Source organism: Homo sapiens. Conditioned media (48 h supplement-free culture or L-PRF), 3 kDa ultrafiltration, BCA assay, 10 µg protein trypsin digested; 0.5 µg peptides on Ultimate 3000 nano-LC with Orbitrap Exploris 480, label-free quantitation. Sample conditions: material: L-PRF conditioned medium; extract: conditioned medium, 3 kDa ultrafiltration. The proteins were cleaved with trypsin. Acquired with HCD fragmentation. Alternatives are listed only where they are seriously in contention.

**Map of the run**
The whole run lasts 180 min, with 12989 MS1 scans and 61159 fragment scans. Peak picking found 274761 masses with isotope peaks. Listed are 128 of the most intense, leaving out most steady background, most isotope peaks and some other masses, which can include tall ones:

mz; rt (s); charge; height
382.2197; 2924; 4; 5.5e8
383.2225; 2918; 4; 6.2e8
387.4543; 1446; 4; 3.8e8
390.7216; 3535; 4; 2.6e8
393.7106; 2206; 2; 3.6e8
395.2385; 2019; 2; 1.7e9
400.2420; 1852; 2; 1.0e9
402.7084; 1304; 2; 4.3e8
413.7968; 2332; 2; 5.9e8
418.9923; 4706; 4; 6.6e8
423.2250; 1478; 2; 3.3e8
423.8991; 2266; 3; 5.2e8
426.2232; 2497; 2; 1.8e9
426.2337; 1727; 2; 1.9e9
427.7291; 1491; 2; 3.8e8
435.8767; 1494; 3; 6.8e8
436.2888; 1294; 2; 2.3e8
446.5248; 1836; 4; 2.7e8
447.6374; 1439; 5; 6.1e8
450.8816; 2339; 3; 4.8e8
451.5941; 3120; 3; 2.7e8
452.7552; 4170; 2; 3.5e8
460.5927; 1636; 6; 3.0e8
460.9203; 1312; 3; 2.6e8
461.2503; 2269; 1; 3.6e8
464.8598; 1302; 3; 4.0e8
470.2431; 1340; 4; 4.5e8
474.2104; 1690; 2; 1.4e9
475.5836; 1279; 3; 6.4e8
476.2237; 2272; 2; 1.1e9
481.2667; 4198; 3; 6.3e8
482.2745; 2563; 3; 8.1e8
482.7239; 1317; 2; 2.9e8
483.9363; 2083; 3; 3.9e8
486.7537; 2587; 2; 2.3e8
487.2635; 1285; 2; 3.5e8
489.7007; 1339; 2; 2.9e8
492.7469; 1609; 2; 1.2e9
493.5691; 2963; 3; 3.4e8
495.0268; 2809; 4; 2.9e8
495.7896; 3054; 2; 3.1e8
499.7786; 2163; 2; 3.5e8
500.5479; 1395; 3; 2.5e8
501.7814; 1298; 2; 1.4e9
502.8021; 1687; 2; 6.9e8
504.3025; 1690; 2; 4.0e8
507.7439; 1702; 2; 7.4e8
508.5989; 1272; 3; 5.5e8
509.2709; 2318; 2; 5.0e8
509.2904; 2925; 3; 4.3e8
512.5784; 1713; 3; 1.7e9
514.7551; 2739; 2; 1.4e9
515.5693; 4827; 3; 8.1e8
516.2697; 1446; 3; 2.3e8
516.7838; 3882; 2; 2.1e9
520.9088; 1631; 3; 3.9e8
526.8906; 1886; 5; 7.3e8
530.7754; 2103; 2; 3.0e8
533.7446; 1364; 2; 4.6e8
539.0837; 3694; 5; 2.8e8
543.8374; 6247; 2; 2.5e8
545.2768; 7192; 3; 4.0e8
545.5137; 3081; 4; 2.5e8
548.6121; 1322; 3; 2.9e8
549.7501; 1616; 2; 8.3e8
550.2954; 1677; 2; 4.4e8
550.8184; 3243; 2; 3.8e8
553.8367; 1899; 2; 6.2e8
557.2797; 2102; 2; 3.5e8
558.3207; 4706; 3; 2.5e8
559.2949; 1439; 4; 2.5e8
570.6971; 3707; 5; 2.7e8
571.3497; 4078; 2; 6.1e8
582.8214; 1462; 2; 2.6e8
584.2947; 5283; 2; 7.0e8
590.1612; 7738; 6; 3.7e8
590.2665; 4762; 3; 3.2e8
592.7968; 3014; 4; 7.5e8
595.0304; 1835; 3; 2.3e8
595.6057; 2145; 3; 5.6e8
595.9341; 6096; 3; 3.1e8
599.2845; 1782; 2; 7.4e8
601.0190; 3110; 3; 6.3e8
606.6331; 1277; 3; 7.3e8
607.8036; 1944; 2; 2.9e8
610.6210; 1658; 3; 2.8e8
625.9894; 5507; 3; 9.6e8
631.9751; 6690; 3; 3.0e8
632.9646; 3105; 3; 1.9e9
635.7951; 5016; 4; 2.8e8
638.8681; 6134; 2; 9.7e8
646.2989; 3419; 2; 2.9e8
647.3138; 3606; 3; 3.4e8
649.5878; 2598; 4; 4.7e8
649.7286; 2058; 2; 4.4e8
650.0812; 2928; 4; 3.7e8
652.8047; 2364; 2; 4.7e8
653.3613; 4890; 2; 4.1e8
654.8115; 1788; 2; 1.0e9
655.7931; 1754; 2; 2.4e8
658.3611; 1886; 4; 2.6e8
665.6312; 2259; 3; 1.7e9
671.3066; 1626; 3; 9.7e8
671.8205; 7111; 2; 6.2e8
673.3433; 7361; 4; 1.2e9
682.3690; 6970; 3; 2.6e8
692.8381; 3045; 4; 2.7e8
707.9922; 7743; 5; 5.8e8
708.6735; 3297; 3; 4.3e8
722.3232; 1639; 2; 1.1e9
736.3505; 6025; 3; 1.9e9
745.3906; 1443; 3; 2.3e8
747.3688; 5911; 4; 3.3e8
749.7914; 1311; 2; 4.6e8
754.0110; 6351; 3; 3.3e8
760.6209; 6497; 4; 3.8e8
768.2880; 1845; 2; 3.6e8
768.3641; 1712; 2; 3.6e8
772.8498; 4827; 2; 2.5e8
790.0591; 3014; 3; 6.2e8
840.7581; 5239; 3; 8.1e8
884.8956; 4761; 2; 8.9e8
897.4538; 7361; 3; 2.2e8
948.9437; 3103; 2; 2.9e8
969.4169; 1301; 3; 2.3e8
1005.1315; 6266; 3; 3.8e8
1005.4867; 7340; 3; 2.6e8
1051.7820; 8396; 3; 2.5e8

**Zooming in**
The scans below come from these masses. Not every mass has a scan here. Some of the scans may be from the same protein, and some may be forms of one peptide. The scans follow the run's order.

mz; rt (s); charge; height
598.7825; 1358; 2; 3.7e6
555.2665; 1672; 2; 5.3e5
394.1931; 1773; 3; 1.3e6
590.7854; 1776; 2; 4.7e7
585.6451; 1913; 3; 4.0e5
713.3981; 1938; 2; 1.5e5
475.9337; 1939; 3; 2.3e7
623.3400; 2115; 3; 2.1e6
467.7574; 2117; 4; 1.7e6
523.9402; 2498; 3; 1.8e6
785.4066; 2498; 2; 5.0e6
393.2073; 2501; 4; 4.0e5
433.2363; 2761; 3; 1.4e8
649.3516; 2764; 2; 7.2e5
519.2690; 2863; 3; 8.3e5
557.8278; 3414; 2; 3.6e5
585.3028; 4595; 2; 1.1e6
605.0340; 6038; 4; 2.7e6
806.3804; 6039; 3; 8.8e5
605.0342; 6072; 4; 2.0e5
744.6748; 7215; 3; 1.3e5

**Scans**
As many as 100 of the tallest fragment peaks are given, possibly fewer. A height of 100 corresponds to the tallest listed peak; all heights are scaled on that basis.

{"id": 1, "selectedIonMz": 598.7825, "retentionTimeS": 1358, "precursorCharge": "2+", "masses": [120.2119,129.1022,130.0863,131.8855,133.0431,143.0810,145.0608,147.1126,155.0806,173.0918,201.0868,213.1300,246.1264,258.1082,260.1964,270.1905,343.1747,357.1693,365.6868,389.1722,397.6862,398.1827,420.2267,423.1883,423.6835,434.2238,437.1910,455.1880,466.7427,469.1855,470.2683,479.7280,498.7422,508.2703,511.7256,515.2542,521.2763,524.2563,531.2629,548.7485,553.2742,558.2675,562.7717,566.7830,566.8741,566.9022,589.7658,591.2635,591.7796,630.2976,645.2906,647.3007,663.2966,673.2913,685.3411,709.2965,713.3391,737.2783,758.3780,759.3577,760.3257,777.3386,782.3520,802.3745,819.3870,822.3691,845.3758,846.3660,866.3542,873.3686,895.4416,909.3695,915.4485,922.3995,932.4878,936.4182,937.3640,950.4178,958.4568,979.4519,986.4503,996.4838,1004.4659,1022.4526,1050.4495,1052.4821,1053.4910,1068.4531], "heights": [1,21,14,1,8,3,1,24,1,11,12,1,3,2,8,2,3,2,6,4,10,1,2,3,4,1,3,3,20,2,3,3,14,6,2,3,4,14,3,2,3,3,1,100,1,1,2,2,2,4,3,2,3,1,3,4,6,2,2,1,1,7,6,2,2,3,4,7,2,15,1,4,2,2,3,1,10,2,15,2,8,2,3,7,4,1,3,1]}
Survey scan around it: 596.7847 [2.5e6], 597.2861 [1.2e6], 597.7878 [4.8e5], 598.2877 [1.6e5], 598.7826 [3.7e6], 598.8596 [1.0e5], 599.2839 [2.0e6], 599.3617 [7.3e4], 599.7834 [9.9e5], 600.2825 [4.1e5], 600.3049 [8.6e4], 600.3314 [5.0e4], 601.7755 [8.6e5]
Explained peaks: 147.1126 (y1+) | 260.1964 (y2+) | 420.2267 (y3+) | 996.4838 (y7+) | 498.7422 (y7++) | 201.0868 (b2+) | 470.2683 (b4+) | 630.2976 (b5+) | 777.3386 (b6+) | 389.1722 (b6++) | 937.3640 (b7+) | 469.1855 (b7++) | 1050.4495 (b8+) | 129.1022 (y1-H2O+) | 130.0863 (y1-NH3+) | 663.2966 (y5-CH4SO+) | 979.4519 (y7-NH3+) | 466.7427 (y7-CH4SO++) | 713.3391 (b6-CH4SO+) | 873.3686 (b7-CH4SO+) | 986.4503 (b8-CH4SO+) | 173.0918 (a2+) | 909.3695 (a7+) | 1022.4526 (a8+) | 566.7830 (precursor-CH4SO++) | 133.0431 (imm. C(cam))
Peptide: AELRC[Carbamidomethyl]M[Oxidation]C[Carbamidomethyl]IK 0.99
From: Platelet basic protein (PPBP, P02775)

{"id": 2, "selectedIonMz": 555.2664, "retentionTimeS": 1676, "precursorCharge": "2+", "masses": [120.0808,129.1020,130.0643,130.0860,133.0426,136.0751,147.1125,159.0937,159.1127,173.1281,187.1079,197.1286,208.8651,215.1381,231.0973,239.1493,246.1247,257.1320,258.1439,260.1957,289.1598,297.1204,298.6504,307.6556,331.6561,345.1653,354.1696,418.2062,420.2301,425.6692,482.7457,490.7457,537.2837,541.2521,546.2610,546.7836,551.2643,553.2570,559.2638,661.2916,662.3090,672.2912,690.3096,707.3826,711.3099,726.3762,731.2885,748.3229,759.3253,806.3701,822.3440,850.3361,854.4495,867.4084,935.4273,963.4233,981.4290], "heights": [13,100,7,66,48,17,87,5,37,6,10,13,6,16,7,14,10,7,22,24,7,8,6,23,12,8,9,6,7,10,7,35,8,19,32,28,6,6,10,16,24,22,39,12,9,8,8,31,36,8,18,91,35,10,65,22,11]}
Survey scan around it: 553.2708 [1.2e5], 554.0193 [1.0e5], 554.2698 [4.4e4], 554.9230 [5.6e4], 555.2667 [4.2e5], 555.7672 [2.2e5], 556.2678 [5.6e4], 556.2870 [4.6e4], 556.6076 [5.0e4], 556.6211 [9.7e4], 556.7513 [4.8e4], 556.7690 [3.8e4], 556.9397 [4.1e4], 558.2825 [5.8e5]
Relative to scan 1, this peptide measures about 87.03 Da lighter. Shared peaks include that scan's y1+, y2+ and y3+. Moved by the same mass, divided by the ion's charge: scan 1's b6+ to 690.3096 (b5+ here), b7+ to 850.3361 (b6+ here), b7++ to 425.6692 (b6++ here), b8+ to 963.4233 (b7+ here).
Explained peaks: 147.1125 (y1+) | 260.1957 (y2+) | 420.2301 (y3+) | 551.2643 (y4+) | 711.3099 (y5+) | 867.4084 (y6+) | 490.7457 (y7++) | 559.2638 (b4+) | 690.3096 (b5+) | 850.3361 (b6+) | 425.6692 (b6++) | 963.4233 (b7+) | 129.1020 (y1-H2O+) | 130.0860 (y1-NH3+) | 541.2521 (b4-H2O+) | 672.2912 (b5-H2O+) | 215.1381 (a2+) | 662.3090 (a5+) | 822.3440 (a6+) | 935.4273 (a7+) | 546.2610 (precursor-H2O++) | 133.0426 (imm. C(cam))
Peptide: ELRC[Carbamidomethyl]MC[Carbamidomethyl]IK 0.99
From: Platelet basic protein (PPBP, P02775)

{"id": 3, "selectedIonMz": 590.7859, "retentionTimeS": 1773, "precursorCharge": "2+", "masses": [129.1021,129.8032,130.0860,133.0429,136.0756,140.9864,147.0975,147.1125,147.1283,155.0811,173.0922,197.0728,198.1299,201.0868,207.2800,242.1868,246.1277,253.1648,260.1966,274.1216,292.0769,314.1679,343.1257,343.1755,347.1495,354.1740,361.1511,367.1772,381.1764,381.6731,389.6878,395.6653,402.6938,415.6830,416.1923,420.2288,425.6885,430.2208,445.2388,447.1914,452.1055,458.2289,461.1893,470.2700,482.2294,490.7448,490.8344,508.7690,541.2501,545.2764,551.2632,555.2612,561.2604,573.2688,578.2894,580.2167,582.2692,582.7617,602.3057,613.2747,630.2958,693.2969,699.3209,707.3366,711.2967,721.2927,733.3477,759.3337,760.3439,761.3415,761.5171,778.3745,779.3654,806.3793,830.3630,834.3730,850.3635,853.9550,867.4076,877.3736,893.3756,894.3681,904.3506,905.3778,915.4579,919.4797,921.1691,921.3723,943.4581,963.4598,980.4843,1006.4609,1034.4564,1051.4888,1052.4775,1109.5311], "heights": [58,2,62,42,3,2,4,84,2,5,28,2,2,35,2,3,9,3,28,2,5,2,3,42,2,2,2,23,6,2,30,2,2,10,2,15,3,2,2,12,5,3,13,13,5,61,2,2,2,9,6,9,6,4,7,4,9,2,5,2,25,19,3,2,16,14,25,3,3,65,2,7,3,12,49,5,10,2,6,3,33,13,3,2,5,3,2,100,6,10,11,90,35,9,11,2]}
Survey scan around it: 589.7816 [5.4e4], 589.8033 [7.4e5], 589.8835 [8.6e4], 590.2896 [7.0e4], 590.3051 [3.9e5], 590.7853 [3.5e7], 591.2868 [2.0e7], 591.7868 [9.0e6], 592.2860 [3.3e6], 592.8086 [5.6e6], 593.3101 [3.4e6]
Compared with scan 1, this peptide measures about 15.99 Da lighter. The peaks in common include scan 1's b2+, b4+, b5+, y1+, y2+ and y3+. Shifted by that mass, divided by the ion's charge: scan 1's b6+ to 761.3415, b6++ to 381.1764, b7+ to 921.3723, b7++ to 461.1893, b8+ to 1034.4564.
Explained peaks: 147.1125 (y1+) | 260.1966 (y2+) | 420.2288 (y3+) | 551.2632 (y4+) | 711.2967 (y5+) | 867.4076 (y6+) | 980.4843 (y7+) | 490.7448 (y7++) | 1109.5311 (y8+) | 555.2612 (y8++) | 201.0868 (b2+) | 314.1679 (b3+) | 470.2700 (b4+) | 630.2958 (b5+) | 761.3415 (b6+) | 381.1764 (b6++) | 921.3723 (b7+) | 461.1893 (b7++) | 1034.4564 (b8+) | 129.1021 (y1-H2O+) | 130.0860 (y1-NH3+) | 242.1868 (y2-H2O+) | 850.3635 (y6-NH3+) | 425.6885 (y6-NH3++) | 963.4598 (y7-NH3+) | 482.2294 (y7-NH3++) | 613.2747 (b5-NH3+) | 904.3506 (b7-NH3+) | 173.0922 (a2+) | 602.3057 (a5+) | 733.3477 (a6+) | 893.3756 (a7+) | 1006.4609 (a8+) | 582.2692 (precursor-NH3++) | 246.1277 (internal C[Carbamidomethyl]I-CO) | 274.1216 (internal C[Carbamidomethyl]I) | 292.0769 (internal C[Carbamidomethyl]M) | 430.2208 (internal LRC[Carbamidomethyl]) | 452.1055 (internal C[Carbamidomethyl]MC[Carbamidomethyl]) | 561.2604 (internal LRC[Carbamidomethyl]M) | 133.0429 (imm. C(cam))
Peptide: AELRC[Carbamidomethyl]MC[Carbamidomethyl]IK 0.99
From: Platelet basic protein (PPBP, P02775)

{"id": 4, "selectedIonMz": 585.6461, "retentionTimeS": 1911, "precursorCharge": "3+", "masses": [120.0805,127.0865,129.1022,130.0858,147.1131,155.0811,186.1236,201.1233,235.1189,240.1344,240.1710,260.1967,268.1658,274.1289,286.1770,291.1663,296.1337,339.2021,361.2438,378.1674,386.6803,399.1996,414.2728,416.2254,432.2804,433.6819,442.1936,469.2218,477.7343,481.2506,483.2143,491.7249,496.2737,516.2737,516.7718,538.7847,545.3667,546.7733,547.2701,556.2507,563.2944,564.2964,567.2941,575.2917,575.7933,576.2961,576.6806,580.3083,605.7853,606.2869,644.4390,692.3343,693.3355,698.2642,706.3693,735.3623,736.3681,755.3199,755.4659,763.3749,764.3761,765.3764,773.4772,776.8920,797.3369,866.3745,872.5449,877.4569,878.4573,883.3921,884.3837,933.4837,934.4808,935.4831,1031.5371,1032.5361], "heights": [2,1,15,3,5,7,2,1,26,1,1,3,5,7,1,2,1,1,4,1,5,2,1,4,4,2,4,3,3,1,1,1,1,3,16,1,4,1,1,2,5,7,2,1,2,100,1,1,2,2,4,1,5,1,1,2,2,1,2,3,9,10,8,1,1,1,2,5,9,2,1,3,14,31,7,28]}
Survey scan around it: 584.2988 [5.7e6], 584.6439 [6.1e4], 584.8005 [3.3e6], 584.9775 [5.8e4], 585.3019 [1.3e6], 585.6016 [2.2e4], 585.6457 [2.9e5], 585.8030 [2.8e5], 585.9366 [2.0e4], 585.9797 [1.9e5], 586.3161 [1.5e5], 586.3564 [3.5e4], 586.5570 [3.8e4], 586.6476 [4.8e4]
Explained peaks: 147.1131 (y1+) | 260.1967 (y2+) | 361.2438 (y3+) | 432.2804 (y4+) | 545.3667 (y5+) | 644.4390 (y6+) | 773.4772 (y7+) | 872.5449 (y8+) | 706.3693 (y12++) | 186.1236 (b2+) | 481.2506 (b5+) | 755.3199 (b7+) | 378.1674 (b7++) | 883.3921 (b8+) | 442.1936 (b8++) | 491.7249 (b9++) | 556.2507 (b10++) | 605.7853 (b11++) | 129.1022 (y1-H2O+) | 130.0858 (y1-NH3+) | 414.2728 (y4-H2O+) | 755.4659 (y7-H2O+) | 776.8920 (y14-NH3++) | 433.6819 (b8-NH3++) | 483.2143 (b9-NH3++) | 606.2869 (b11++ isotope)
Peptide: GKGTHC[Carbamidomethyl]NQVEVIATLK 0.90
From: Platelet basic protein (PPBP, P02775)

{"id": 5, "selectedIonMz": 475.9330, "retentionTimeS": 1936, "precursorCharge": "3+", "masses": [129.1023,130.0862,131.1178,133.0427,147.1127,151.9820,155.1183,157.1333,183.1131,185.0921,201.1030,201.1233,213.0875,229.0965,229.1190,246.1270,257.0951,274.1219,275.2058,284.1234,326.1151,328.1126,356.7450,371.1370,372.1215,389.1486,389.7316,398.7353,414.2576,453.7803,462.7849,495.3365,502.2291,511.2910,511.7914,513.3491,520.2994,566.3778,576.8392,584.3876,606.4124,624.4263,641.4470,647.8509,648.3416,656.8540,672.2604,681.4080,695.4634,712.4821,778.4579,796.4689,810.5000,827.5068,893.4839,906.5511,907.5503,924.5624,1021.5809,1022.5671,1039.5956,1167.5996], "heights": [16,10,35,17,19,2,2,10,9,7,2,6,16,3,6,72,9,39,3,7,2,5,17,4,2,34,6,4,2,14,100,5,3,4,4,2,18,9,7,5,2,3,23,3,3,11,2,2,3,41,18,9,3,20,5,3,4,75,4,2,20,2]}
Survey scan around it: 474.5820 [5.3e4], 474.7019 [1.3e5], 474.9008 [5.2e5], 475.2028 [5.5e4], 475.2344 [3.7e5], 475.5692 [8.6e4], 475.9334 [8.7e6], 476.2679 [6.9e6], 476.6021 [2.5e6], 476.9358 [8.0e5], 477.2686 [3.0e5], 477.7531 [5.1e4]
Explained peaks: 147.1127 (y1+) | 275.2058 (y2+) | 641.4470 (y5+) | 712.4821 (y6+) | 356.7450 (y6++) | 827.5068 (y7+) | 414.2576 (y7++) | 924.5624 (y8+) | 462.7849 (y8++) | 1039.5956 (y9+) | 520.2994 (y9++) | 576.8392 (y10++) | 656.8540 (y11++) | 274.1219 (b2+) | 502.2291 (b4+) | 129.1023 (y1-H2O+) | 130.0862 (y1-NH3+) | 695.4634 (y6-NH3+) | 906.5511 (y8-H2O+) | 453.7803 (y8-H2O++) | 1021.5809 (y9-H2O+) | 1022.5671 (y9-NH3+) | 511.2910 (y9-H2O++) | 647.8509 (y11-H2O++) | 648.3416 (y11-NH3++) | 246.1270 (a2+) | 185.0921 (internal DP-CO) | 201.1233 (internal LD-CO) | 213.0875 (internal DP) | 229.1190 (internal LD) | 284.1234 (internal PDA) | 328.1126 (internal DPD) | 389.1486 (internal C[Carbamidomethyl]LD) | 495.3365 (internal PRIK) | 133.0427 (imm. C(cam)) | 511.7914 (y9-H2O++ isotope)
Peptide: IC[Carbamidomethyl]LDPDAPRIKK 0.99
From: Platelet basic protein (PPBP, P02775)

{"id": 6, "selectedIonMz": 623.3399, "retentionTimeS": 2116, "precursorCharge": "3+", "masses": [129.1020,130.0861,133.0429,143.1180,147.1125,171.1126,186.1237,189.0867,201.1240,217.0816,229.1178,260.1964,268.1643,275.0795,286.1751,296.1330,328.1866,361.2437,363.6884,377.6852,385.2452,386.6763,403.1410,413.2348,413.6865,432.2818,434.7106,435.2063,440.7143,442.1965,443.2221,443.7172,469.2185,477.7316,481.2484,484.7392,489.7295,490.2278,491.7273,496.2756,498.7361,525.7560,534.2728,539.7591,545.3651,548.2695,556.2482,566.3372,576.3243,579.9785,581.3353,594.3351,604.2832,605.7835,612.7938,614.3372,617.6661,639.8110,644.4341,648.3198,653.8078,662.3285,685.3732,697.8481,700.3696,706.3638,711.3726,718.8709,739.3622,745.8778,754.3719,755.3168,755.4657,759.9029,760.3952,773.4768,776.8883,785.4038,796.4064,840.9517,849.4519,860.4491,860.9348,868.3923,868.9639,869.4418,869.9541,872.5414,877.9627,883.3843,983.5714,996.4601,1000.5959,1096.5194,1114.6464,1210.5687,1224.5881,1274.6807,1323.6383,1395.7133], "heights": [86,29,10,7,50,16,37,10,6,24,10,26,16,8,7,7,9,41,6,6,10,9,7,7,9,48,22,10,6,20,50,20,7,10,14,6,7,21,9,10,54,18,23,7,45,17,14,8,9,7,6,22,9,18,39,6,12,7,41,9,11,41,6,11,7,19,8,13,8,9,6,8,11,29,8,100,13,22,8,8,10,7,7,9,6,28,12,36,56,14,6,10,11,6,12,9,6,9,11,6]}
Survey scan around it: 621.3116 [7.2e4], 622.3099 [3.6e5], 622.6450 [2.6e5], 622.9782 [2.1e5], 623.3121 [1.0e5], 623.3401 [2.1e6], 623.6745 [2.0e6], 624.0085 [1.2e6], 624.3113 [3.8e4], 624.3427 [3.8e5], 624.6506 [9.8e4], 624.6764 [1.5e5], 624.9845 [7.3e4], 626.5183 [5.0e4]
Relative to scan 4, the neutral mass is about 113.08 Da heavier. Shared peaks include scan 4's y2+, y3+, y4+, y5+, y6+, y7+, y8+ and y12++. Shifted by that mass, divided by the ion's charge: that scan's b5+ to 594.3351 (b6+ here), b7++ to 434.7106 (b8++ here), b8+ to 996.4601 (b9+ here), b8++ to 498.7361 (b9++ here), b9++ to 548.2695 (b10++ here).
Explained peaks: 147.1125 (y1+) | 260.1964 (y2+) | 361.2437 (y3+) | 432.2818 (y4+) | 545.3651 (y5+) | 644.4341 (y6+) | 773.4768 (y7+) | 872.5414 (y8+) | 1000.5959 (y9+) | 1114.6464 (y10+) | 1274.6807 (y11+) | 706.3638 (y12++) | 785.4038 (y14++) | 849.4519 (y15++) | 877.9627 (y16++) | 171.1126 (b2+) | 594.3351 (b6+) | 754.3719 (b7+) | 377.6852 (b7++) | 434.7106 (b8++) | 996.4601 (b9+) | 498.7361 (b9++) | 548.2695 (b10++) | 1224.5881 (b11+) | 612.7938 (b11++) | 1323.6383 (b12+) | 662.3285 (b12++) | 718.8709 (b13++) | 129.1020 (y1-H2O+) | 130.0861 (y1-NH3+) | 755.4657 (y7-H2O+) | 983.5714 (y9-NH3+) | 697.8481 (y12-NH3++) | 776.8883 (y14-NH3++) | 840.9517 (y15-NH3++) | 868.9639 (y16-H2O++) | 869.4418 (y16-NH3++) | 576.3243 (b6-H2O+) | 489.7295 (b9-H2O++) | 490.2278 (b9-NH3++) | 539.7591 (b10-NH3++) | 604.2832 (b11-NH3++) | 653.8078 (b12-NH3++) | 745.8778 (b14-NH3++) | 796.4064 (b15-NH3++) | 143.1180 (a2+) | 566.3372 (a6+) | 617.6661 (precursor-NH3+++) | 186.1237 (internal GK) | 201.1240 (internal VE-CO) | 229.1178 (internal VE) | 268.1643 (internal IAT-H2O) | 275.0795 (internal C[Carbamidomethyl]N) | 286.1751 (internal IAT) | 296.1330 (internal GTH) | 328.1866 (internal VEV) | 385.2452 (internal VIAT) | 403.1410 (internal C[Carbamidomethyl]NQ) | 133.0429 (imm. C(cam))
Peptide: IGKGTHC[Carbamidomethyl]NQVEVIATLK 0.99
From: Platelet basic protein (PPBP, P02775)

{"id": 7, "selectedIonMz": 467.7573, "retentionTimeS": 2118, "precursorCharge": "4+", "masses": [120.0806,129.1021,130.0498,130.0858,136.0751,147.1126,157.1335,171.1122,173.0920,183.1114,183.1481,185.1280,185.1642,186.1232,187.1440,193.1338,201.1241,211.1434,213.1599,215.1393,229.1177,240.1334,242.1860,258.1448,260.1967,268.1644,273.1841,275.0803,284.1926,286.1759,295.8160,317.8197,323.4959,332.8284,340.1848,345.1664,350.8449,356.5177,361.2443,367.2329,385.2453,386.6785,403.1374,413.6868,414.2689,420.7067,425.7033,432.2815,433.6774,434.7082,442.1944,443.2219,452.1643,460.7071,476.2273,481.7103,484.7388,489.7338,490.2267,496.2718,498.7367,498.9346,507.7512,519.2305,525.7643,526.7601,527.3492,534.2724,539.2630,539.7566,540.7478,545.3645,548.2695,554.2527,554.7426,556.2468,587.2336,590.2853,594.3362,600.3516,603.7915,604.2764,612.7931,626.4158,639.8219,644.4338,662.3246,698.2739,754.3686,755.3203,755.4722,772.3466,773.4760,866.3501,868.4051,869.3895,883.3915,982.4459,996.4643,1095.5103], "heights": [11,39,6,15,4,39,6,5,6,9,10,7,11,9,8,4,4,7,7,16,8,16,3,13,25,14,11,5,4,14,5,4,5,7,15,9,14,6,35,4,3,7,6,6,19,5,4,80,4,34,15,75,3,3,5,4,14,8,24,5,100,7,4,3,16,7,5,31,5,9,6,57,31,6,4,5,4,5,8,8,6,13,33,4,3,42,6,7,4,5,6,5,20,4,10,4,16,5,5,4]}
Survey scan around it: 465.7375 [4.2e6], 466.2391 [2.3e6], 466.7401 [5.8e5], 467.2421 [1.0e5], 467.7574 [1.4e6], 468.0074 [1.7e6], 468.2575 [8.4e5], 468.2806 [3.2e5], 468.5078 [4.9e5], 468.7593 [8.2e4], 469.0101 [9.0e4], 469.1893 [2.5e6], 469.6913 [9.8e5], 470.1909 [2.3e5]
The same neutral mass as scan 6, in a different charge state and at about the same time. Recurring here: that scan's b12++, y1+, y2+, y3+, y4+, y5+, y6+ and y7+.
Explained peaks: 147.1126 (y1+) | 260.1967 (y2+) | 361.2443 (y3+) | 432.2815 (y4+) | 545.3645 (y5+) | 273.1841 (y5++) | 644.4338 (y6+) | 773.4760 (y7+) | 171.1122 (b2+) | 594.3362 (b6+) | 754.3686 (b7+) | 868.4051 (b8+) | 434.7082 (b8++) | 996.4643 (b9+) | 498.7367 (b9++) | 332.8284 (b9+++) | 548.2695 (b10++) | 612.7931 (b11++) | 662.3246 (b12++) | 129.1021 (y1-H2O+) | 130.0858 (y1-NH3+) | 242.1860 (y2-H2O+) | 414.2689 (y4-H2O+) | 527.3492 (y5-H2O+) | 755.4722 (y7-H2O+) | 425.7033 (b8-H2O++) | 489.7338 (b9-H2O++) | 490.2267 (b9-NH3++) | 539.2630 (b10-H2O++) | 539.7566 (b10-NH3++) | 603.7915 (b11-H2O++) | 604.2764 (b11-NH3++) | 157.1335 (internal IA-CO) | 173.0920 (internal AT) | 185.1280 (internal IA) | 185.1642 (internal VI-CO) | 186.1232 (internal GK) | 187.1440 (internal TL-CO) | 201.1241 (internal VE-CO) | 213.1599 (internal VI) | 215.1393 (internal TL) | 229.1177 (internal VE) | 268.1644 (internal IAT-H2O) | 275.0803 (internal C[Carbamidomethyl]N) | 286.1759 (internal IAT) | 385.2453 (internal VIAT) | 403.1374 (internal C[Carbamidomethyl]NQ)
Peptide: IGKGTHC[Carbamidomethyl]NQVEVIATLK 0.99
From: Platelet basic protein (PPBP, P02775)

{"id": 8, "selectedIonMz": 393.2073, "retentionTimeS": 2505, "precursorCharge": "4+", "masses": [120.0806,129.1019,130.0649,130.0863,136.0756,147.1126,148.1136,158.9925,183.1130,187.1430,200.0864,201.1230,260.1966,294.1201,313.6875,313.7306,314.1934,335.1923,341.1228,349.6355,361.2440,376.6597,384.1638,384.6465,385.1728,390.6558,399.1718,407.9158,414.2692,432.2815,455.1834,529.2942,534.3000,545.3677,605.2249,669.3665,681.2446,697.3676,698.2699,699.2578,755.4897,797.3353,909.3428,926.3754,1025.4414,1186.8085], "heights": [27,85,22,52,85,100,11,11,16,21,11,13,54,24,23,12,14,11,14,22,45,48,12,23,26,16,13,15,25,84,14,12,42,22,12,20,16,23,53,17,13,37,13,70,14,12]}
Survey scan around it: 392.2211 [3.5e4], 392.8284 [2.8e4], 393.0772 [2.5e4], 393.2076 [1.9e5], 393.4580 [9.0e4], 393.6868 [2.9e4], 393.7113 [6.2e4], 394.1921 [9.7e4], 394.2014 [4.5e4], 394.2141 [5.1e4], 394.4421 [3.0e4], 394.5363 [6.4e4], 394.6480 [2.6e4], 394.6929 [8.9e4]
Compared with scan 4, this peptide measures about 185.12 Da lighter. Recurring here: that scan's y1+, y2+, y3+, y4+ and y5+. Moved by the same mass, divided by the ion's charge: that scan's b8+ to 698.2699 (b6+ here), b8++ to 349.6355 (b6++ here), b9++ to 399.1718 (b7++ here).
Explained peaks: 147.1126 (y1+) | 260.1966 (y2+) | 361.2440 (y3+) | 432.2815 (y4+) | 545.3677 (y5+) | 698.2699 (b6+) | 349.6355 (b6++) | 797.3353 (b7+) | 399.1718 (b7++) | 926.3754 (b8+) | 1025.4414 (b9+) | 129.1019 (y1-H2O+) | 130.0863 (y1-NH3+) | 414.2692 (y4-H2O+) | 697.3676 (y12-H2O++) | 681.2446 (b6-NH3+) | 341.1228 (b6-NH3++) | 390.6558 (b7-NH3++) | 909.3428 (b8-NH3+) | 455.1834 (b8-NH3++)
Peptide: GTHC[Carbamidomethyl]NQVEVIATLK 0.99
From: Platelet basic protein (PPBP, P02775)

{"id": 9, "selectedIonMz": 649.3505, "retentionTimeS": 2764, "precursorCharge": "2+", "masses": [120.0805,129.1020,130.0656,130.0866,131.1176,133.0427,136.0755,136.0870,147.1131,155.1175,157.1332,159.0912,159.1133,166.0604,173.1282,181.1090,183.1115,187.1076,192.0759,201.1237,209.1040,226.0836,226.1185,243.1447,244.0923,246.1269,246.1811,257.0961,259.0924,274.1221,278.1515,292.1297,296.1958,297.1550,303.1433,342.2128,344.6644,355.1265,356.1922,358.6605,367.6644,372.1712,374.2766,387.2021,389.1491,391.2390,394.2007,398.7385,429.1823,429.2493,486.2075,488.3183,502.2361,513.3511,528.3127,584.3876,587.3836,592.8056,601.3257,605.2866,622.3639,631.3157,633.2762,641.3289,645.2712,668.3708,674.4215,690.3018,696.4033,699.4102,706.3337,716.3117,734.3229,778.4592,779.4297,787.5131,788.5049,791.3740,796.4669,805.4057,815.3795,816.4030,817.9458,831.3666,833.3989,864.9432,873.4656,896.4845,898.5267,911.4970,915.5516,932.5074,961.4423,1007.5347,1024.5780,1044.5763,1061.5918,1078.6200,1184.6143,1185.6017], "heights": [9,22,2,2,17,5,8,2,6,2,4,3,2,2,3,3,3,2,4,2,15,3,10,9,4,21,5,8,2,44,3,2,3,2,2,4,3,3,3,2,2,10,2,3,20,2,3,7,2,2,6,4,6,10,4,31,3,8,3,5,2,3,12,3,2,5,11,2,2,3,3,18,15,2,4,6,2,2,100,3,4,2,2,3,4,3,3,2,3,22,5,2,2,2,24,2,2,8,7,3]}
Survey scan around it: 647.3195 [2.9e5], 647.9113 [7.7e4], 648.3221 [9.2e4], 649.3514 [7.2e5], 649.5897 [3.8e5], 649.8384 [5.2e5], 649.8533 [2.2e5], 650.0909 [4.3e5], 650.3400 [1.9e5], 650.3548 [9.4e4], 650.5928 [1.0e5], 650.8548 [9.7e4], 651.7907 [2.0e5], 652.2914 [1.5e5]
Against scan 5, the neutral mass is about 128.09 Da lighter. The peaks in common include that scan's b2+, b4+ and y1+. Shifted by that mass, divided by the ion's charge: scan 5's y5+ to 513.3511 (y4+ here), y6+ to 584.3876 (y5+ here), y7+ to 699.4102 (y6+ here), y8+ to 796.4669 (y7+ here), y8++ to 398.7385 (y7++ here).
Explained peaks: 147.1131 (y1+) | 513.3511 (y4+) | 584.3876 (y5+) | 699.4102 (y6+) | 796.4669 (y7+) | 398.7385 (y7++) | 911.4970 (y8+) | 1024.5780 (y9+) | 1184.6143 (y10+) | 592.8056 (y10++) | 274.1221 (b2+) | 387.2021 (b3+) | 502.2361 (b4+) | 129.1020 (y1-H2O+) | 130.0866 (y1-NH3+) | 778.4592 (y7-H2O+) | 779.4297 (y7-NH3+) | 246.1269 (a2+) | 389.1491 (internal C[Carbamidomethyl]LD) | 133.0427 (imm. C(cam))
Peptide: IC[Carbamidomethyl]LDPDAPRIK 0.99
From: Platelet basic protein (PPBP, P02775)

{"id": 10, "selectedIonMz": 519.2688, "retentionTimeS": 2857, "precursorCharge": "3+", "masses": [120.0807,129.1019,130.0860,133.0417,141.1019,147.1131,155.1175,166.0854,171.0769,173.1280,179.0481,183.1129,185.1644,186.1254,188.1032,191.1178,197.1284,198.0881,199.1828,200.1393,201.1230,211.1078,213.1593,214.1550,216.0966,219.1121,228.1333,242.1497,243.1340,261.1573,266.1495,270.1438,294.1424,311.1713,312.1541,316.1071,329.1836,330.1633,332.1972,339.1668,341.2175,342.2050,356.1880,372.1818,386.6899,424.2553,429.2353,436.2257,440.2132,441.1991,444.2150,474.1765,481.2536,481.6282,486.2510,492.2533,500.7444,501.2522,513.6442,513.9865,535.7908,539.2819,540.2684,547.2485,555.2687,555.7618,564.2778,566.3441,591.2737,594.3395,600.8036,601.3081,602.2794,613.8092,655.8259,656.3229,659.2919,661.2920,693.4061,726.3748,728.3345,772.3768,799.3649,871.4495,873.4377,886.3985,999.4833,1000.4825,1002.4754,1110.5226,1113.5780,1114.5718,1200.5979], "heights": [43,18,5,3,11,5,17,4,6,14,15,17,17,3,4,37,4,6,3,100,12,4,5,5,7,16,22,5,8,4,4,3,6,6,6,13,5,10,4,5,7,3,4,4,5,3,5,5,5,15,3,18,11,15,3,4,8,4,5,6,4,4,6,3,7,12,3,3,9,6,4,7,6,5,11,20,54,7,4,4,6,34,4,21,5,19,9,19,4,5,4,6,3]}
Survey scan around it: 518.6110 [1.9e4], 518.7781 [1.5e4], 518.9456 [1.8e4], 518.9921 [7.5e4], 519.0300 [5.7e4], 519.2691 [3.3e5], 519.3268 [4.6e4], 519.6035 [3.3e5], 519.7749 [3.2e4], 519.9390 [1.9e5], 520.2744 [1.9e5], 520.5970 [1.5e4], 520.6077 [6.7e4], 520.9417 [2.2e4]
Explained peaks: 179.0481 (y1+) | 316.1071 (y2+) | 474.1765 (y4+) | 602.2794 (y5+) | 659.2919 (y6+) | 772.3768 (y7+) | 386.6899 (y7++) | 871.4495 (y8+) | 436.2257 (y8++) | 1000.4825 (y9+) | 500.7444 (y9++) | 1113.5780 (y10+) | 1200.5979 (y11+) | 600.8036 (y11++) | 481.2536 (y13+++) | 228.1333 (b2+) | 356.1880 (b3+) | 655.8259 (y12-H2O++) | 656.3229 (y12-NH3++) | 211.1078 (b2-NH3+) | 339.1668 (b3-NH3+) | 539.2819 (b5-NH3+) | 200.1393 (a2+) | 173.1280 (internal SL-CO) | 183.1129 (internal SL-H2O) | 185.1644 (internal VI-CO) | 186.1254 (internal GK) | 188.1032 (internal QS-CO) | 198.0881 (internal QS-H2O) | 201.1230 (internal SL) | 213.1593 (internal VI) | 214.1550 (internal IQ-CO) | 216.0966 (internal QS) | 242.1497 (internal IQ) | 243.1340 (internal LE) | 311.1713 (internal IQS-H2O) | 312.1541 (internal SLE-H2O) | 329.1836 (internal IQS) | 330.1633 (internal SLE) | 429.2353 (internal SLEV) | 133.0417 (imm. C(cam))
Peptide: NIQSLEVIGKGTHC[Carbamidomethyl] 0.99
From: Platelet basic protein (PPBP, P02775)

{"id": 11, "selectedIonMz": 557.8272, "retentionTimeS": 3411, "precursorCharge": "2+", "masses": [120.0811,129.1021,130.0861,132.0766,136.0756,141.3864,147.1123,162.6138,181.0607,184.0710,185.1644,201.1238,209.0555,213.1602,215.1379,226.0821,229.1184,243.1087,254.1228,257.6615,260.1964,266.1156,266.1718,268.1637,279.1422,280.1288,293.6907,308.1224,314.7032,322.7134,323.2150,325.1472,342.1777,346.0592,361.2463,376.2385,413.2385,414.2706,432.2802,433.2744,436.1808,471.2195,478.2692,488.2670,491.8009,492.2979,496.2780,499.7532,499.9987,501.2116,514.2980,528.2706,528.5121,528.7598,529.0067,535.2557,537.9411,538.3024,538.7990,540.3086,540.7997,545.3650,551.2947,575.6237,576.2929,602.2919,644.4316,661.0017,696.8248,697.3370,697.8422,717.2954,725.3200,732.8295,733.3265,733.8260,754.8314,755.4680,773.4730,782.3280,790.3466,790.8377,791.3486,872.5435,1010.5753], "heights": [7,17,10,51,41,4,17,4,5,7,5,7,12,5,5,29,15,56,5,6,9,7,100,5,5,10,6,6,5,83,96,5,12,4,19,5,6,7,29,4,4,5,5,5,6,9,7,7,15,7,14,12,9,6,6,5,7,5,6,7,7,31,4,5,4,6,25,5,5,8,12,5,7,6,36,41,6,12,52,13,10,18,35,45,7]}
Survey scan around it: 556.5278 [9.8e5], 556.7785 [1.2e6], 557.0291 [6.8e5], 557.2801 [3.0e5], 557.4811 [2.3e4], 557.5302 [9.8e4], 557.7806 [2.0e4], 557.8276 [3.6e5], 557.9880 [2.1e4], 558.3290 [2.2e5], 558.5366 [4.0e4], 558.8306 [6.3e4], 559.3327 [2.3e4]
Compared with scan 8, this peptide measures about 455.16 Da lighter. Recurring here: scan 8's y1+, y2+, y3+, y4+ and y5+. Moved by the same mass: that scan's b6+ to 243.1087 (b2+ here), b7+ to 342.1777 (b3+ here), b8+ to 471.2195 (b4+ here).
Explained peaks: 147.1123 (y1+) | 260.1964 (y2+) | 361.2463 (y3+) | 432.2802 (y4+) | 545.3650 (y5+) | 644.4316 (y6+) | 773.4730 (y7+) | 872.5435 (y8+) | 243.1087 (b2+) | 342.1777 (b3+) | 471.2195 (b4+) | 129.1021 (y1-H2O+) | 130.0861 (y1-NH3+) | 414.2706 (y4-H2O+) | 755.4680 (y7-H2O+) | 491.8009 (y9-H2O++) | 226.0821 (b2-NH3+) | 325.1472 (b3-NH3+) | 413.2385 (internal EVIA)
Peptide: NQVEVIATLK 0.99
From: Platelet basic protein (PPBP, P02775)

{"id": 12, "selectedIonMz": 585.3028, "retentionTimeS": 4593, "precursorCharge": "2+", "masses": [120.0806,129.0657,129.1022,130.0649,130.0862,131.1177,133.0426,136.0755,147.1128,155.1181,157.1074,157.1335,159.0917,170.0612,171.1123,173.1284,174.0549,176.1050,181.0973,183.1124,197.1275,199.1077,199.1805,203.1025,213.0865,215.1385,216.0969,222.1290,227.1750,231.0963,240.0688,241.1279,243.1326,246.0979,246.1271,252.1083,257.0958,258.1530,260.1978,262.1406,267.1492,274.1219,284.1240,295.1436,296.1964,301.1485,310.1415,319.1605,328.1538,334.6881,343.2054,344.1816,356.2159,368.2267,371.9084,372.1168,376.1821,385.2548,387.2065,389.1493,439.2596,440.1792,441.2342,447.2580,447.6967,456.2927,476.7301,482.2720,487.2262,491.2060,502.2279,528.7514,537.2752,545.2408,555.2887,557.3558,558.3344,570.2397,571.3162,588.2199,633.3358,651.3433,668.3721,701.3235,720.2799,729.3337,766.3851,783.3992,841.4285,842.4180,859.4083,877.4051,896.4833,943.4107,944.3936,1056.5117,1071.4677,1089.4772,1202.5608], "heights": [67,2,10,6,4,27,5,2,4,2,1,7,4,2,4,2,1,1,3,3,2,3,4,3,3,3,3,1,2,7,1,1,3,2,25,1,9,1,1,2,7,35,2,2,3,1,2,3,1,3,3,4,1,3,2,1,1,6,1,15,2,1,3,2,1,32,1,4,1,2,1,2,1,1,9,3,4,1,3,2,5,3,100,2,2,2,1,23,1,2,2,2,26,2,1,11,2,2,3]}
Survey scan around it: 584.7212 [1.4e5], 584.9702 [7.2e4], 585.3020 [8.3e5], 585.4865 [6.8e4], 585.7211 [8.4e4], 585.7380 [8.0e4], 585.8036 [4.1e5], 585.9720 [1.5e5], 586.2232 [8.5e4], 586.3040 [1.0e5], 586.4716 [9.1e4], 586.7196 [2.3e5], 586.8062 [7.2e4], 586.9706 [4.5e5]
Against scan 9, the neutral mass is about 128.10 Da lighter. Shared peaks include scan 9's b2+, b3+ and b4+. Shifted by that mass, divided by the ion's charge: that scan's y4+ to 385.2548 (y3+ here), y5+ to 456.2927 (y4+ here), y6+ to 571.3162 (y5+ here), y7+ to 668.3721 (y6+ here), y7++ to 334.6881 (y6++ here).
Explained peaks: 385.2548 (y3+) | 456.2927 (y4+) | 571.3162 (y5+) | 668.3721 (y6+) | 334.6881 (y6++) | 783.3992 (y7+) | 896.4833 (y8+) | 1056.5117 (y9+) | 274.1219 (b2+) | 387.2065 (b3+) | 502.2279 (b4+) | 368.2267 (y3-NH3+) | 651.3433 (y6-NH3+) | 246.1271 (a2+) | 213.0865 (internal DP) | 284.1240 (internal PDA) | 389.1493 (internal C[Carbamidomethyl]LD) | 537.2752 (internal PDAPR) | 133.0426 (imm. C(cam))
Peptide: IC[Carbamidomethyl]LDPDAPRI 0.99
From: Platelet basic protein (PPBP, P02775)

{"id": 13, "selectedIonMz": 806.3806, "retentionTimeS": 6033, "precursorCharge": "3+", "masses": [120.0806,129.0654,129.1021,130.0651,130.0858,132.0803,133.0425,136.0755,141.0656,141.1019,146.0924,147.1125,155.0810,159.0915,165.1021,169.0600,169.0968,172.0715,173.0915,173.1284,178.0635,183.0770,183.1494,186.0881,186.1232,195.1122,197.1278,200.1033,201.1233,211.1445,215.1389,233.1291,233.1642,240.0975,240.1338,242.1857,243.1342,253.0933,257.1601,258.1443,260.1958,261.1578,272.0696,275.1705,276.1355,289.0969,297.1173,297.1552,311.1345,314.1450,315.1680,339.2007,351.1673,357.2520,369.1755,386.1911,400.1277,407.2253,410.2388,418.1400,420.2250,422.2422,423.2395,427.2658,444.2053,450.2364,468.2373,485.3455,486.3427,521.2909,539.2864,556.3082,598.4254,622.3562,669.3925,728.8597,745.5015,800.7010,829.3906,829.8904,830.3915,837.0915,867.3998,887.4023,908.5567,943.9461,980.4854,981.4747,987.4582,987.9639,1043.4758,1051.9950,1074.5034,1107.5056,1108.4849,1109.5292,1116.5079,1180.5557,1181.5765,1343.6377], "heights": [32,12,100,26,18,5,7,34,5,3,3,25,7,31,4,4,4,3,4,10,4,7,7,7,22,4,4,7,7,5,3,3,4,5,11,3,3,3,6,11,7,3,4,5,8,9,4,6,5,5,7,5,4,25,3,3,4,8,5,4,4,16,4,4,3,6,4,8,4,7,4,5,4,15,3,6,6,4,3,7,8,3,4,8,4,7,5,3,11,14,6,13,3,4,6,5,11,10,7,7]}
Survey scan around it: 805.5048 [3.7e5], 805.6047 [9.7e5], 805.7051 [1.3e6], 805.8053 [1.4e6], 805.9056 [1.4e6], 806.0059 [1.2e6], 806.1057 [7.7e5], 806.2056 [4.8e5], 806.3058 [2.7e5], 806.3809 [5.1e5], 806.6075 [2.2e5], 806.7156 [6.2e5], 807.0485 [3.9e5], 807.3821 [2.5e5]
Against scan 3, the neutral mass is about 1236.56 Da heavier. Recurring here: scan 3's y1+, y2+, y3+, y6+, y7+ and y8+.
Explained peaks: 147.1125 (y1+) | 260.1958 (y2+) | 420.2250 (y3+) | 276.1355 (y4++) | 867.3998 (y6+) | 980.4854 (y7+) | 1109.5292 (y8+) | 1180.5557 (y9+) | 1343.6377 (y10+) | 728.8597 (y11++) | 829.8904 (y13++) | 887.4023 (y14++) | 943.9461 (y15++) | 987.4582 (y16++) | 1051.9950 (y17++) | 1116.5079 (y18++) | 186.1232 (b2+) | 315.1680 (b3+) | 444.2053 (b4+) | 1074.5034 (b10+) | 129.1021 (y1-H2O+) | 130.0858 (y1-NH3+) | 242.1857 (y2-H2O+) | 1043.4758 (y17-NH3++) | 1107.5056 (y18-H2O++) | 169.0968 (b2-NH3+) | 297.1552 (b3-H2O+) | 800.7010 (precursor-NH3+++) | 133.0425 (imm. C(cam)) | 136.0755 (imm. Y) | 830.3915 (y13++ isotope) | 987.9639 (y16++ isotope)
Peptide: GKEESLDSDLYAELRC[Carbamidomethyl]MC[Carbamidomethyl]IK 0.99
From: Platelet basic protein (PPBP, P02775)

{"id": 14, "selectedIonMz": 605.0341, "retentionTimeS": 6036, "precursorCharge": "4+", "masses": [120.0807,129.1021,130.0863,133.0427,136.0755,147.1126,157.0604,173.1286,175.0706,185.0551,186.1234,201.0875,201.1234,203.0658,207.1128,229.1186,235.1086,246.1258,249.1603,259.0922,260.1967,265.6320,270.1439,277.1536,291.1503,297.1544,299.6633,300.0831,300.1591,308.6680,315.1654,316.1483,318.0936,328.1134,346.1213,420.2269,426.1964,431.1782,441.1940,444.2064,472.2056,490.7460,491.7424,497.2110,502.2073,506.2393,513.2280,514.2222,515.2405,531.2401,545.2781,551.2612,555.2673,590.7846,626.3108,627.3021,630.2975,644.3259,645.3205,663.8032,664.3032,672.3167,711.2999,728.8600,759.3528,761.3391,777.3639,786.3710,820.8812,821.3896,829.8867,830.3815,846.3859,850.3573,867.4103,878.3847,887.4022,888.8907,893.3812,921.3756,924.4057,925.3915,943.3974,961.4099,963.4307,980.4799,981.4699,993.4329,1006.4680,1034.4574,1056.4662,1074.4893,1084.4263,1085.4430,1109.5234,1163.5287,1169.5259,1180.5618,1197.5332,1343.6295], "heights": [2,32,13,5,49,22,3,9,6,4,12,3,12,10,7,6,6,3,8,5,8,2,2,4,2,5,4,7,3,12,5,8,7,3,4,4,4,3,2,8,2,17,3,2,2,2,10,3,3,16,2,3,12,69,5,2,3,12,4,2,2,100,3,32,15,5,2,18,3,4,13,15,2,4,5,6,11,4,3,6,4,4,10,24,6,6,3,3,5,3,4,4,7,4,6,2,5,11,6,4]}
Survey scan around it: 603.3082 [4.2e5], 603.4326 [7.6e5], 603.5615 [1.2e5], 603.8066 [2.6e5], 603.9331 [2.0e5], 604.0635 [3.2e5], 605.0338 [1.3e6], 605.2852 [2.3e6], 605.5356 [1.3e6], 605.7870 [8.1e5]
The same neutral mass as scan 13, at another charge and at about the same time. Recurring here: scan 13's y3+, y7+, y8+, y9+, y10+, y11++, y13++ and y14++.
Explained peaks: 147.1126 (y1+) | 260.1967 (y2+) | 420.2269 (y3+) | 551.2612 (y4+) | 711.2999 (y5+) | 980.4799 (y7+) | 490.7460 (y7++) | 1109.5234 (y8+) | 555.2673 (y8++) | 1180.5618 (y9+) | 590.7846 (y9++) | 1343.6295 (y10+) | 672.3167 (y10++) | 728.8600 (y11++) | 786.3710 (y12++) | 829.8867 (y13++) | 887.4022 (y14++) | 186.1234 (b2+) | 315.1654 (b3+) | 444.2064 (b4+) | 531.2401 (b5+) | 644.3259 (b6+) | 759.3528 (b7+) | 846.3859 (b8+) | 961.4099 (b9+) | 1074.4893 (b10+) | 129.1021 (y1-H2O+) | 130.0863 (y1-NH3+) | 1163.5287 (y9-NH3+) | 663.8032 (y10-NH3++) | 777.3639 (y12-H2O++) | 820.8812 (y13-H2O++) | 297.1544 (b3-H2O+) | 426.1964 (b4-H2O+) | 513.2280 (b5-H2O+) | 626.3108 (b6-H2O+) | 627.3021 (b6-NH3+) | 943.3974 (b9-H2O+) | 472.2056 (b9-H2O++) | 173.1286 (internal SL-CO) | 175.0706 (internal DS-CO) | 185.0551 (internal DS-H2O) | 201.0875 (internal AE) | 201.1234 (internal SL) | 203.0658 (internal DS) | 207.1128 (internal YA-CO) | 229.1186 (internal LD) | 235.1086 (internal YA) | 249.1603 (internal LY-CO) | 259.0922 (internal EE) | 277.1536 (internal LY) | 300.0831 (internal DSD-H2O) | 316.1483 (internal SLD) | 318.0936 (internal DSD) | 328.1134 (internal EES-H2O) | 346.1213 (internal EES) | 431.1782 (internal LDSD) | 133.0427 (imm. C(cam)) | 136.0755 (imm. Y) | 664.3032 (y10-NH3++ isotope) | 821.3896 (y13-H2O++ isotope) | 830.3815 (y13++ isotope)
Peptide: GKEESLDSDLYAELRC[Carbamidomethyl]MC[Carbamidomethyl]IK 0.99
From: Platelet basic protein (PPBP, P02775)

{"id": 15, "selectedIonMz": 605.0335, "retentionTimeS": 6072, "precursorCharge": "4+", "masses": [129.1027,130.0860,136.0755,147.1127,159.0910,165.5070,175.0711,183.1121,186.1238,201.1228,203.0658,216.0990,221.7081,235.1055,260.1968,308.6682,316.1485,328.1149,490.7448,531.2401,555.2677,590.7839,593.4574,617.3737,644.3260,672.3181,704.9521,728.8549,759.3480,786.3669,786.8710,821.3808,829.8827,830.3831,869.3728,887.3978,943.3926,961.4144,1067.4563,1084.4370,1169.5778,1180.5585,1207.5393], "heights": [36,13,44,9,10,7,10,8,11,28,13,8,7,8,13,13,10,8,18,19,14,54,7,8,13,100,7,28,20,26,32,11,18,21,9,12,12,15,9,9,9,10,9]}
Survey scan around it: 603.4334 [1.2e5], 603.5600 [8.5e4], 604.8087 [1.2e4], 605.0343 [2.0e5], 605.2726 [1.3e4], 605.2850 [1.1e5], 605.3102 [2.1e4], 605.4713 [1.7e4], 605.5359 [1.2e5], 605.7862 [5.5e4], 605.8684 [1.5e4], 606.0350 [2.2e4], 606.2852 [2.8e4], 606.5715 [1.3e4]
Same precursor as scan 14. Recurring here: scan 14's y8++, y9+, y9++, y10++, y11++, y12++, y13++ and y14++.
Explained peaks: 147.1127 (y1+) | 260.1968 (y2+) | 490.7448 (y7++) | 555.2677 (y8++) | 1180.5585 (y9+) | 590.7839 (y9++) | 672.3181 (y10++) | 728.8549 (y11++) | 786.3669 (y12++) | 829.8827 (y13++) | 887.3978 (y14++) | 186.1238 (b2+) | 531.2401 (b5+) | 644.3260 (b6+) | 759.3480 (b7+) | 961.4144 (b9+) | 129.1027 (y1-H2O+) | 130.0860 (y1-NH3+) | 821.3808 (y13-NH3++) | 943.3926 (b9-H2O+) | 175.0711 (internal DS-CO) | 183.1121 (internal SL-H2O) | 201.1228 (internal SL) | 203.0658 (internal DS) | 235.1055 (internal YA) | 316.1485 (internal SLD) | 136.0755 (imm. Y) | 786.8710 (y12++ isotope) | 830.3831 (y13++ isotope)
Peptide: GKEESLDSDLYAELRC[Carbamidomethyl]MC[Carbamidomethyl]IK 0.99
From: Platelet basic protein (PPBP, P02775)

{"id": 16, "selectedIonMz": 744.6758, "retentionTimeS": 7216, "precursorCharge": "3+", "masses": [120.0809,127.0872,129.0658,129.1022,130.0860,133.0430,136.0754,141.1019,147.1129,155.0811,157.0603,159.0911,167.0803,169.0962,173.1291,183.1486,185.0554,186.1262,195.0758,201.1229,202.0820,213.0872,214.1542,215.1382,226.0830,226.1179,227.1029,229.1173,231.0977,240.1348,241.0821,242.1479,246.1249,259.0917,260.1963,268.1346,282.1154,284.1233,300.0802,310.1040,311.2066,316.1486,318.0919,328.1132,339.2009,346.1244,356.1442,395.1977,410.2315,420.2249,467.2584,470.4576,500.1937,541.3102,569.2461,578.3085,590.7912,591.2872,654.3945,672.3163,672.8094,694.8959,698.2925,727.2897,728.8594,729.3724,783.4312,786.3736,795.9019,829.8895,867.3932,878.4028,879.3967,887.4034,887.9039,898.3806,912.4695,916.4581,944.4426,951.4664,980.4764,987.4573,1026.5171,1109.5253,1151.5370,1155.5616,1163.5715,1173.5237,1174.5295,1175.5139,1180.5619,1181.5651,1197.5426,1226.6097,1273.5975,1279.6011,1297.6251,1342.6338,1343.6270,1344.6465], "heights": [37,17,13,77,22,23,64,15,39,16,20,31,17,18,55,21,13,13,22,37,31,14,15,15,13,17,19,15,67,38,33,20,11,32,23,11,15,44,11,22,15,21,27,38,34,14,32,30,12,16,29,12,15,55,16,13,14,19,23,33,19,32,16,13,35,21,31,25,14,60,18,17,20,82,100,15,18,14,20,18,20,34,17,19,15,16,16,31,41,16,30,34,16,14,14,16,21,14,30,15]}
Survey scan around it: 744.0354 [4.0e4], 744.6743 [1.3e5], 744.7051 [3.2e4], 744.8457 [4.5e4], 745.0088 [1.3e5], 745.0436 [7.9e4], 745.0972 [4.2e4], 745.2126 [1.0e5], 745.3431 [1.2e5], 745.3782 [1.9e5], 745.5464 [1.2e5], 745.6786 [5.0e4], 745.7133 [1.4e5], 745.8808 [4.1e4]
Relative to scan 15, the neutral mass is about 185.10 Da lighter. The peaks in common include scan 15's y2+, y9+, y9++, y10++, y11++, y12++, y13++ and y14++.
Explained peaks: 147.1129 (y1+) | 260.1963 (y2+) | 420.2249 (y3+) | 867.3932 (y6+) | 980.4764 (y7+) | 1109.5253 (y8+) | 1180.5619 (y9+) | 590.7912 (y9++) | 1343.6270 (y10+) | 672.3163 (y10++) | 728.8594 (y11++) | 786.3736 (y12++) | 829.8895 (y13++) | 887.4034 (y14++) | 987.4573 (y16++) | 259.0917 (b2+) | 346.1244 (b3+) | 129.1022 (y1-H2O+) | 130.0860 (y1-NH3+) | 878.4028 (y14-H2O++) | 241.0821 (b2-H2O+) | 328.1132 (b3-H2O+) | 898.3806 (b15-NH3++) | 231.0977 (a2+) | 300.0802 (internal DSD-H2O) | 316.1486 (internal SLD) | 318.0919 (internal DSD) | 133.0430 (imm. C(cam)) | 136.0754 (imm. Y) | 591.2872 (y9++ isotope) | 887.9039 (y14++ isotope) | 1181.5651 (y9+ isotope)
Peptide: EESLDSDLYAELRC[Carbamidomethyl]MC[Carbamidomethyl]IK 0.99
From: Platelet basic protein (PPBP, P02775)

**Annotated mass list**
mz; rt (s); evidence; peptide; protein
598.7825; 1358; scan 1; AELRC[Carbamidomethyl]M[Oxidation]C[Carbamidomethyl]IK; PPBP
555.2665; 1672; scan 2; ELRC[Carbamidomethyl]MC[Carbamidomethyl]IK; PPBP
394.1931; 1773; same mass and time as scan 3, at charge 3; AELRC[Carbamidomethyl]MC[Carbamidomethyl]IK; PPBP
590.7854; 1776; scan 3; AELRC[Carbamidomethyl]MC[Carbamidomethyl]IK; PPBP
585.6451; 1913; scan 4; GKGTHC[Carbamidomethyl]NQVEVIATLK; PPBP
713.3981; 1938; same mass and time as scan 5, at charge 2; IC[Carbamidomethyl]LDPDAPRIKK; PPBP
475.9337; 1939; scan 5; IC[Carbamidomethyl]LDPDAPRIKK; PPBP
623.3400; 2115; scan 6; IGKGTHC[Carbamidomethyl]NQVEVIATLK; PPBP
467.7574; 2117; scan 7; IGKGTHC[Carbamidomethyl]NQVEVIATLK; PPBP
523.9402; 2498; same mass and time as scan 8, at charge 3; GTHC[Carbamidomethyl]NQVEVIATLK; PPBP
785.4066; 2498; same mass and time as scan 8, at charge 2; GTHC[Carbamidomethyl]NQVEVIATLK; PPBP
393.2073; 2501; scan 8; GTHC[Carbamidomethyl]NQVEVIATLK; PPBP
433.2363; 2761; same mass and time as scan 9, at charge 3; IC[Carbamidomethyl]LDPDAPRIK; PPBP
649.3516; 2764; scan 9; IC[Carbamidomethyl]LDPDAPRIK; PPBP
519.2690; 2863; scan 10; NIQSLEVIGKGTHC[Carbamidomethyl]; PPBP
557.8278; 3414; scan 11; NQVEVIATLK; PPBP
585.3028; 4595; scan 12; IC[Carbamidomethyl]LDPDAPRI; PPBP
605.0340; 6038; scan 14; GKEESLDSDLYAELRC[Carbamidomethyl]MC[Carbamidomethyl]IK; PPBP
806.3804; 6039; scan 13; GKEESLDSDLYAELRC[Carbamidomethyl]MC[Carbamidomethyl]IK; PPBP
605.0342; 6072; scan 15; GKEESLDSDLYAELRC[Carbamidomethyl]MC[Carbamidomethyl]IK; PPBP
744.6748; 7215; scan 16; EESLDSDLYAELRC[Carbamidomethyl]MC[Carbamidomethyl]IK; PPBP

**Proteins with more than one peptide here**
- Scans 1, 2, 3, 4, 5, 6, 7, 8, 9, 10, 11, 12, 13, 14, 15 and 16: 12 peptides of Platelet basic protein (PPBP, P02775). These scans cover residues 48-67, 76-99 and 104-115 of its 128 residues.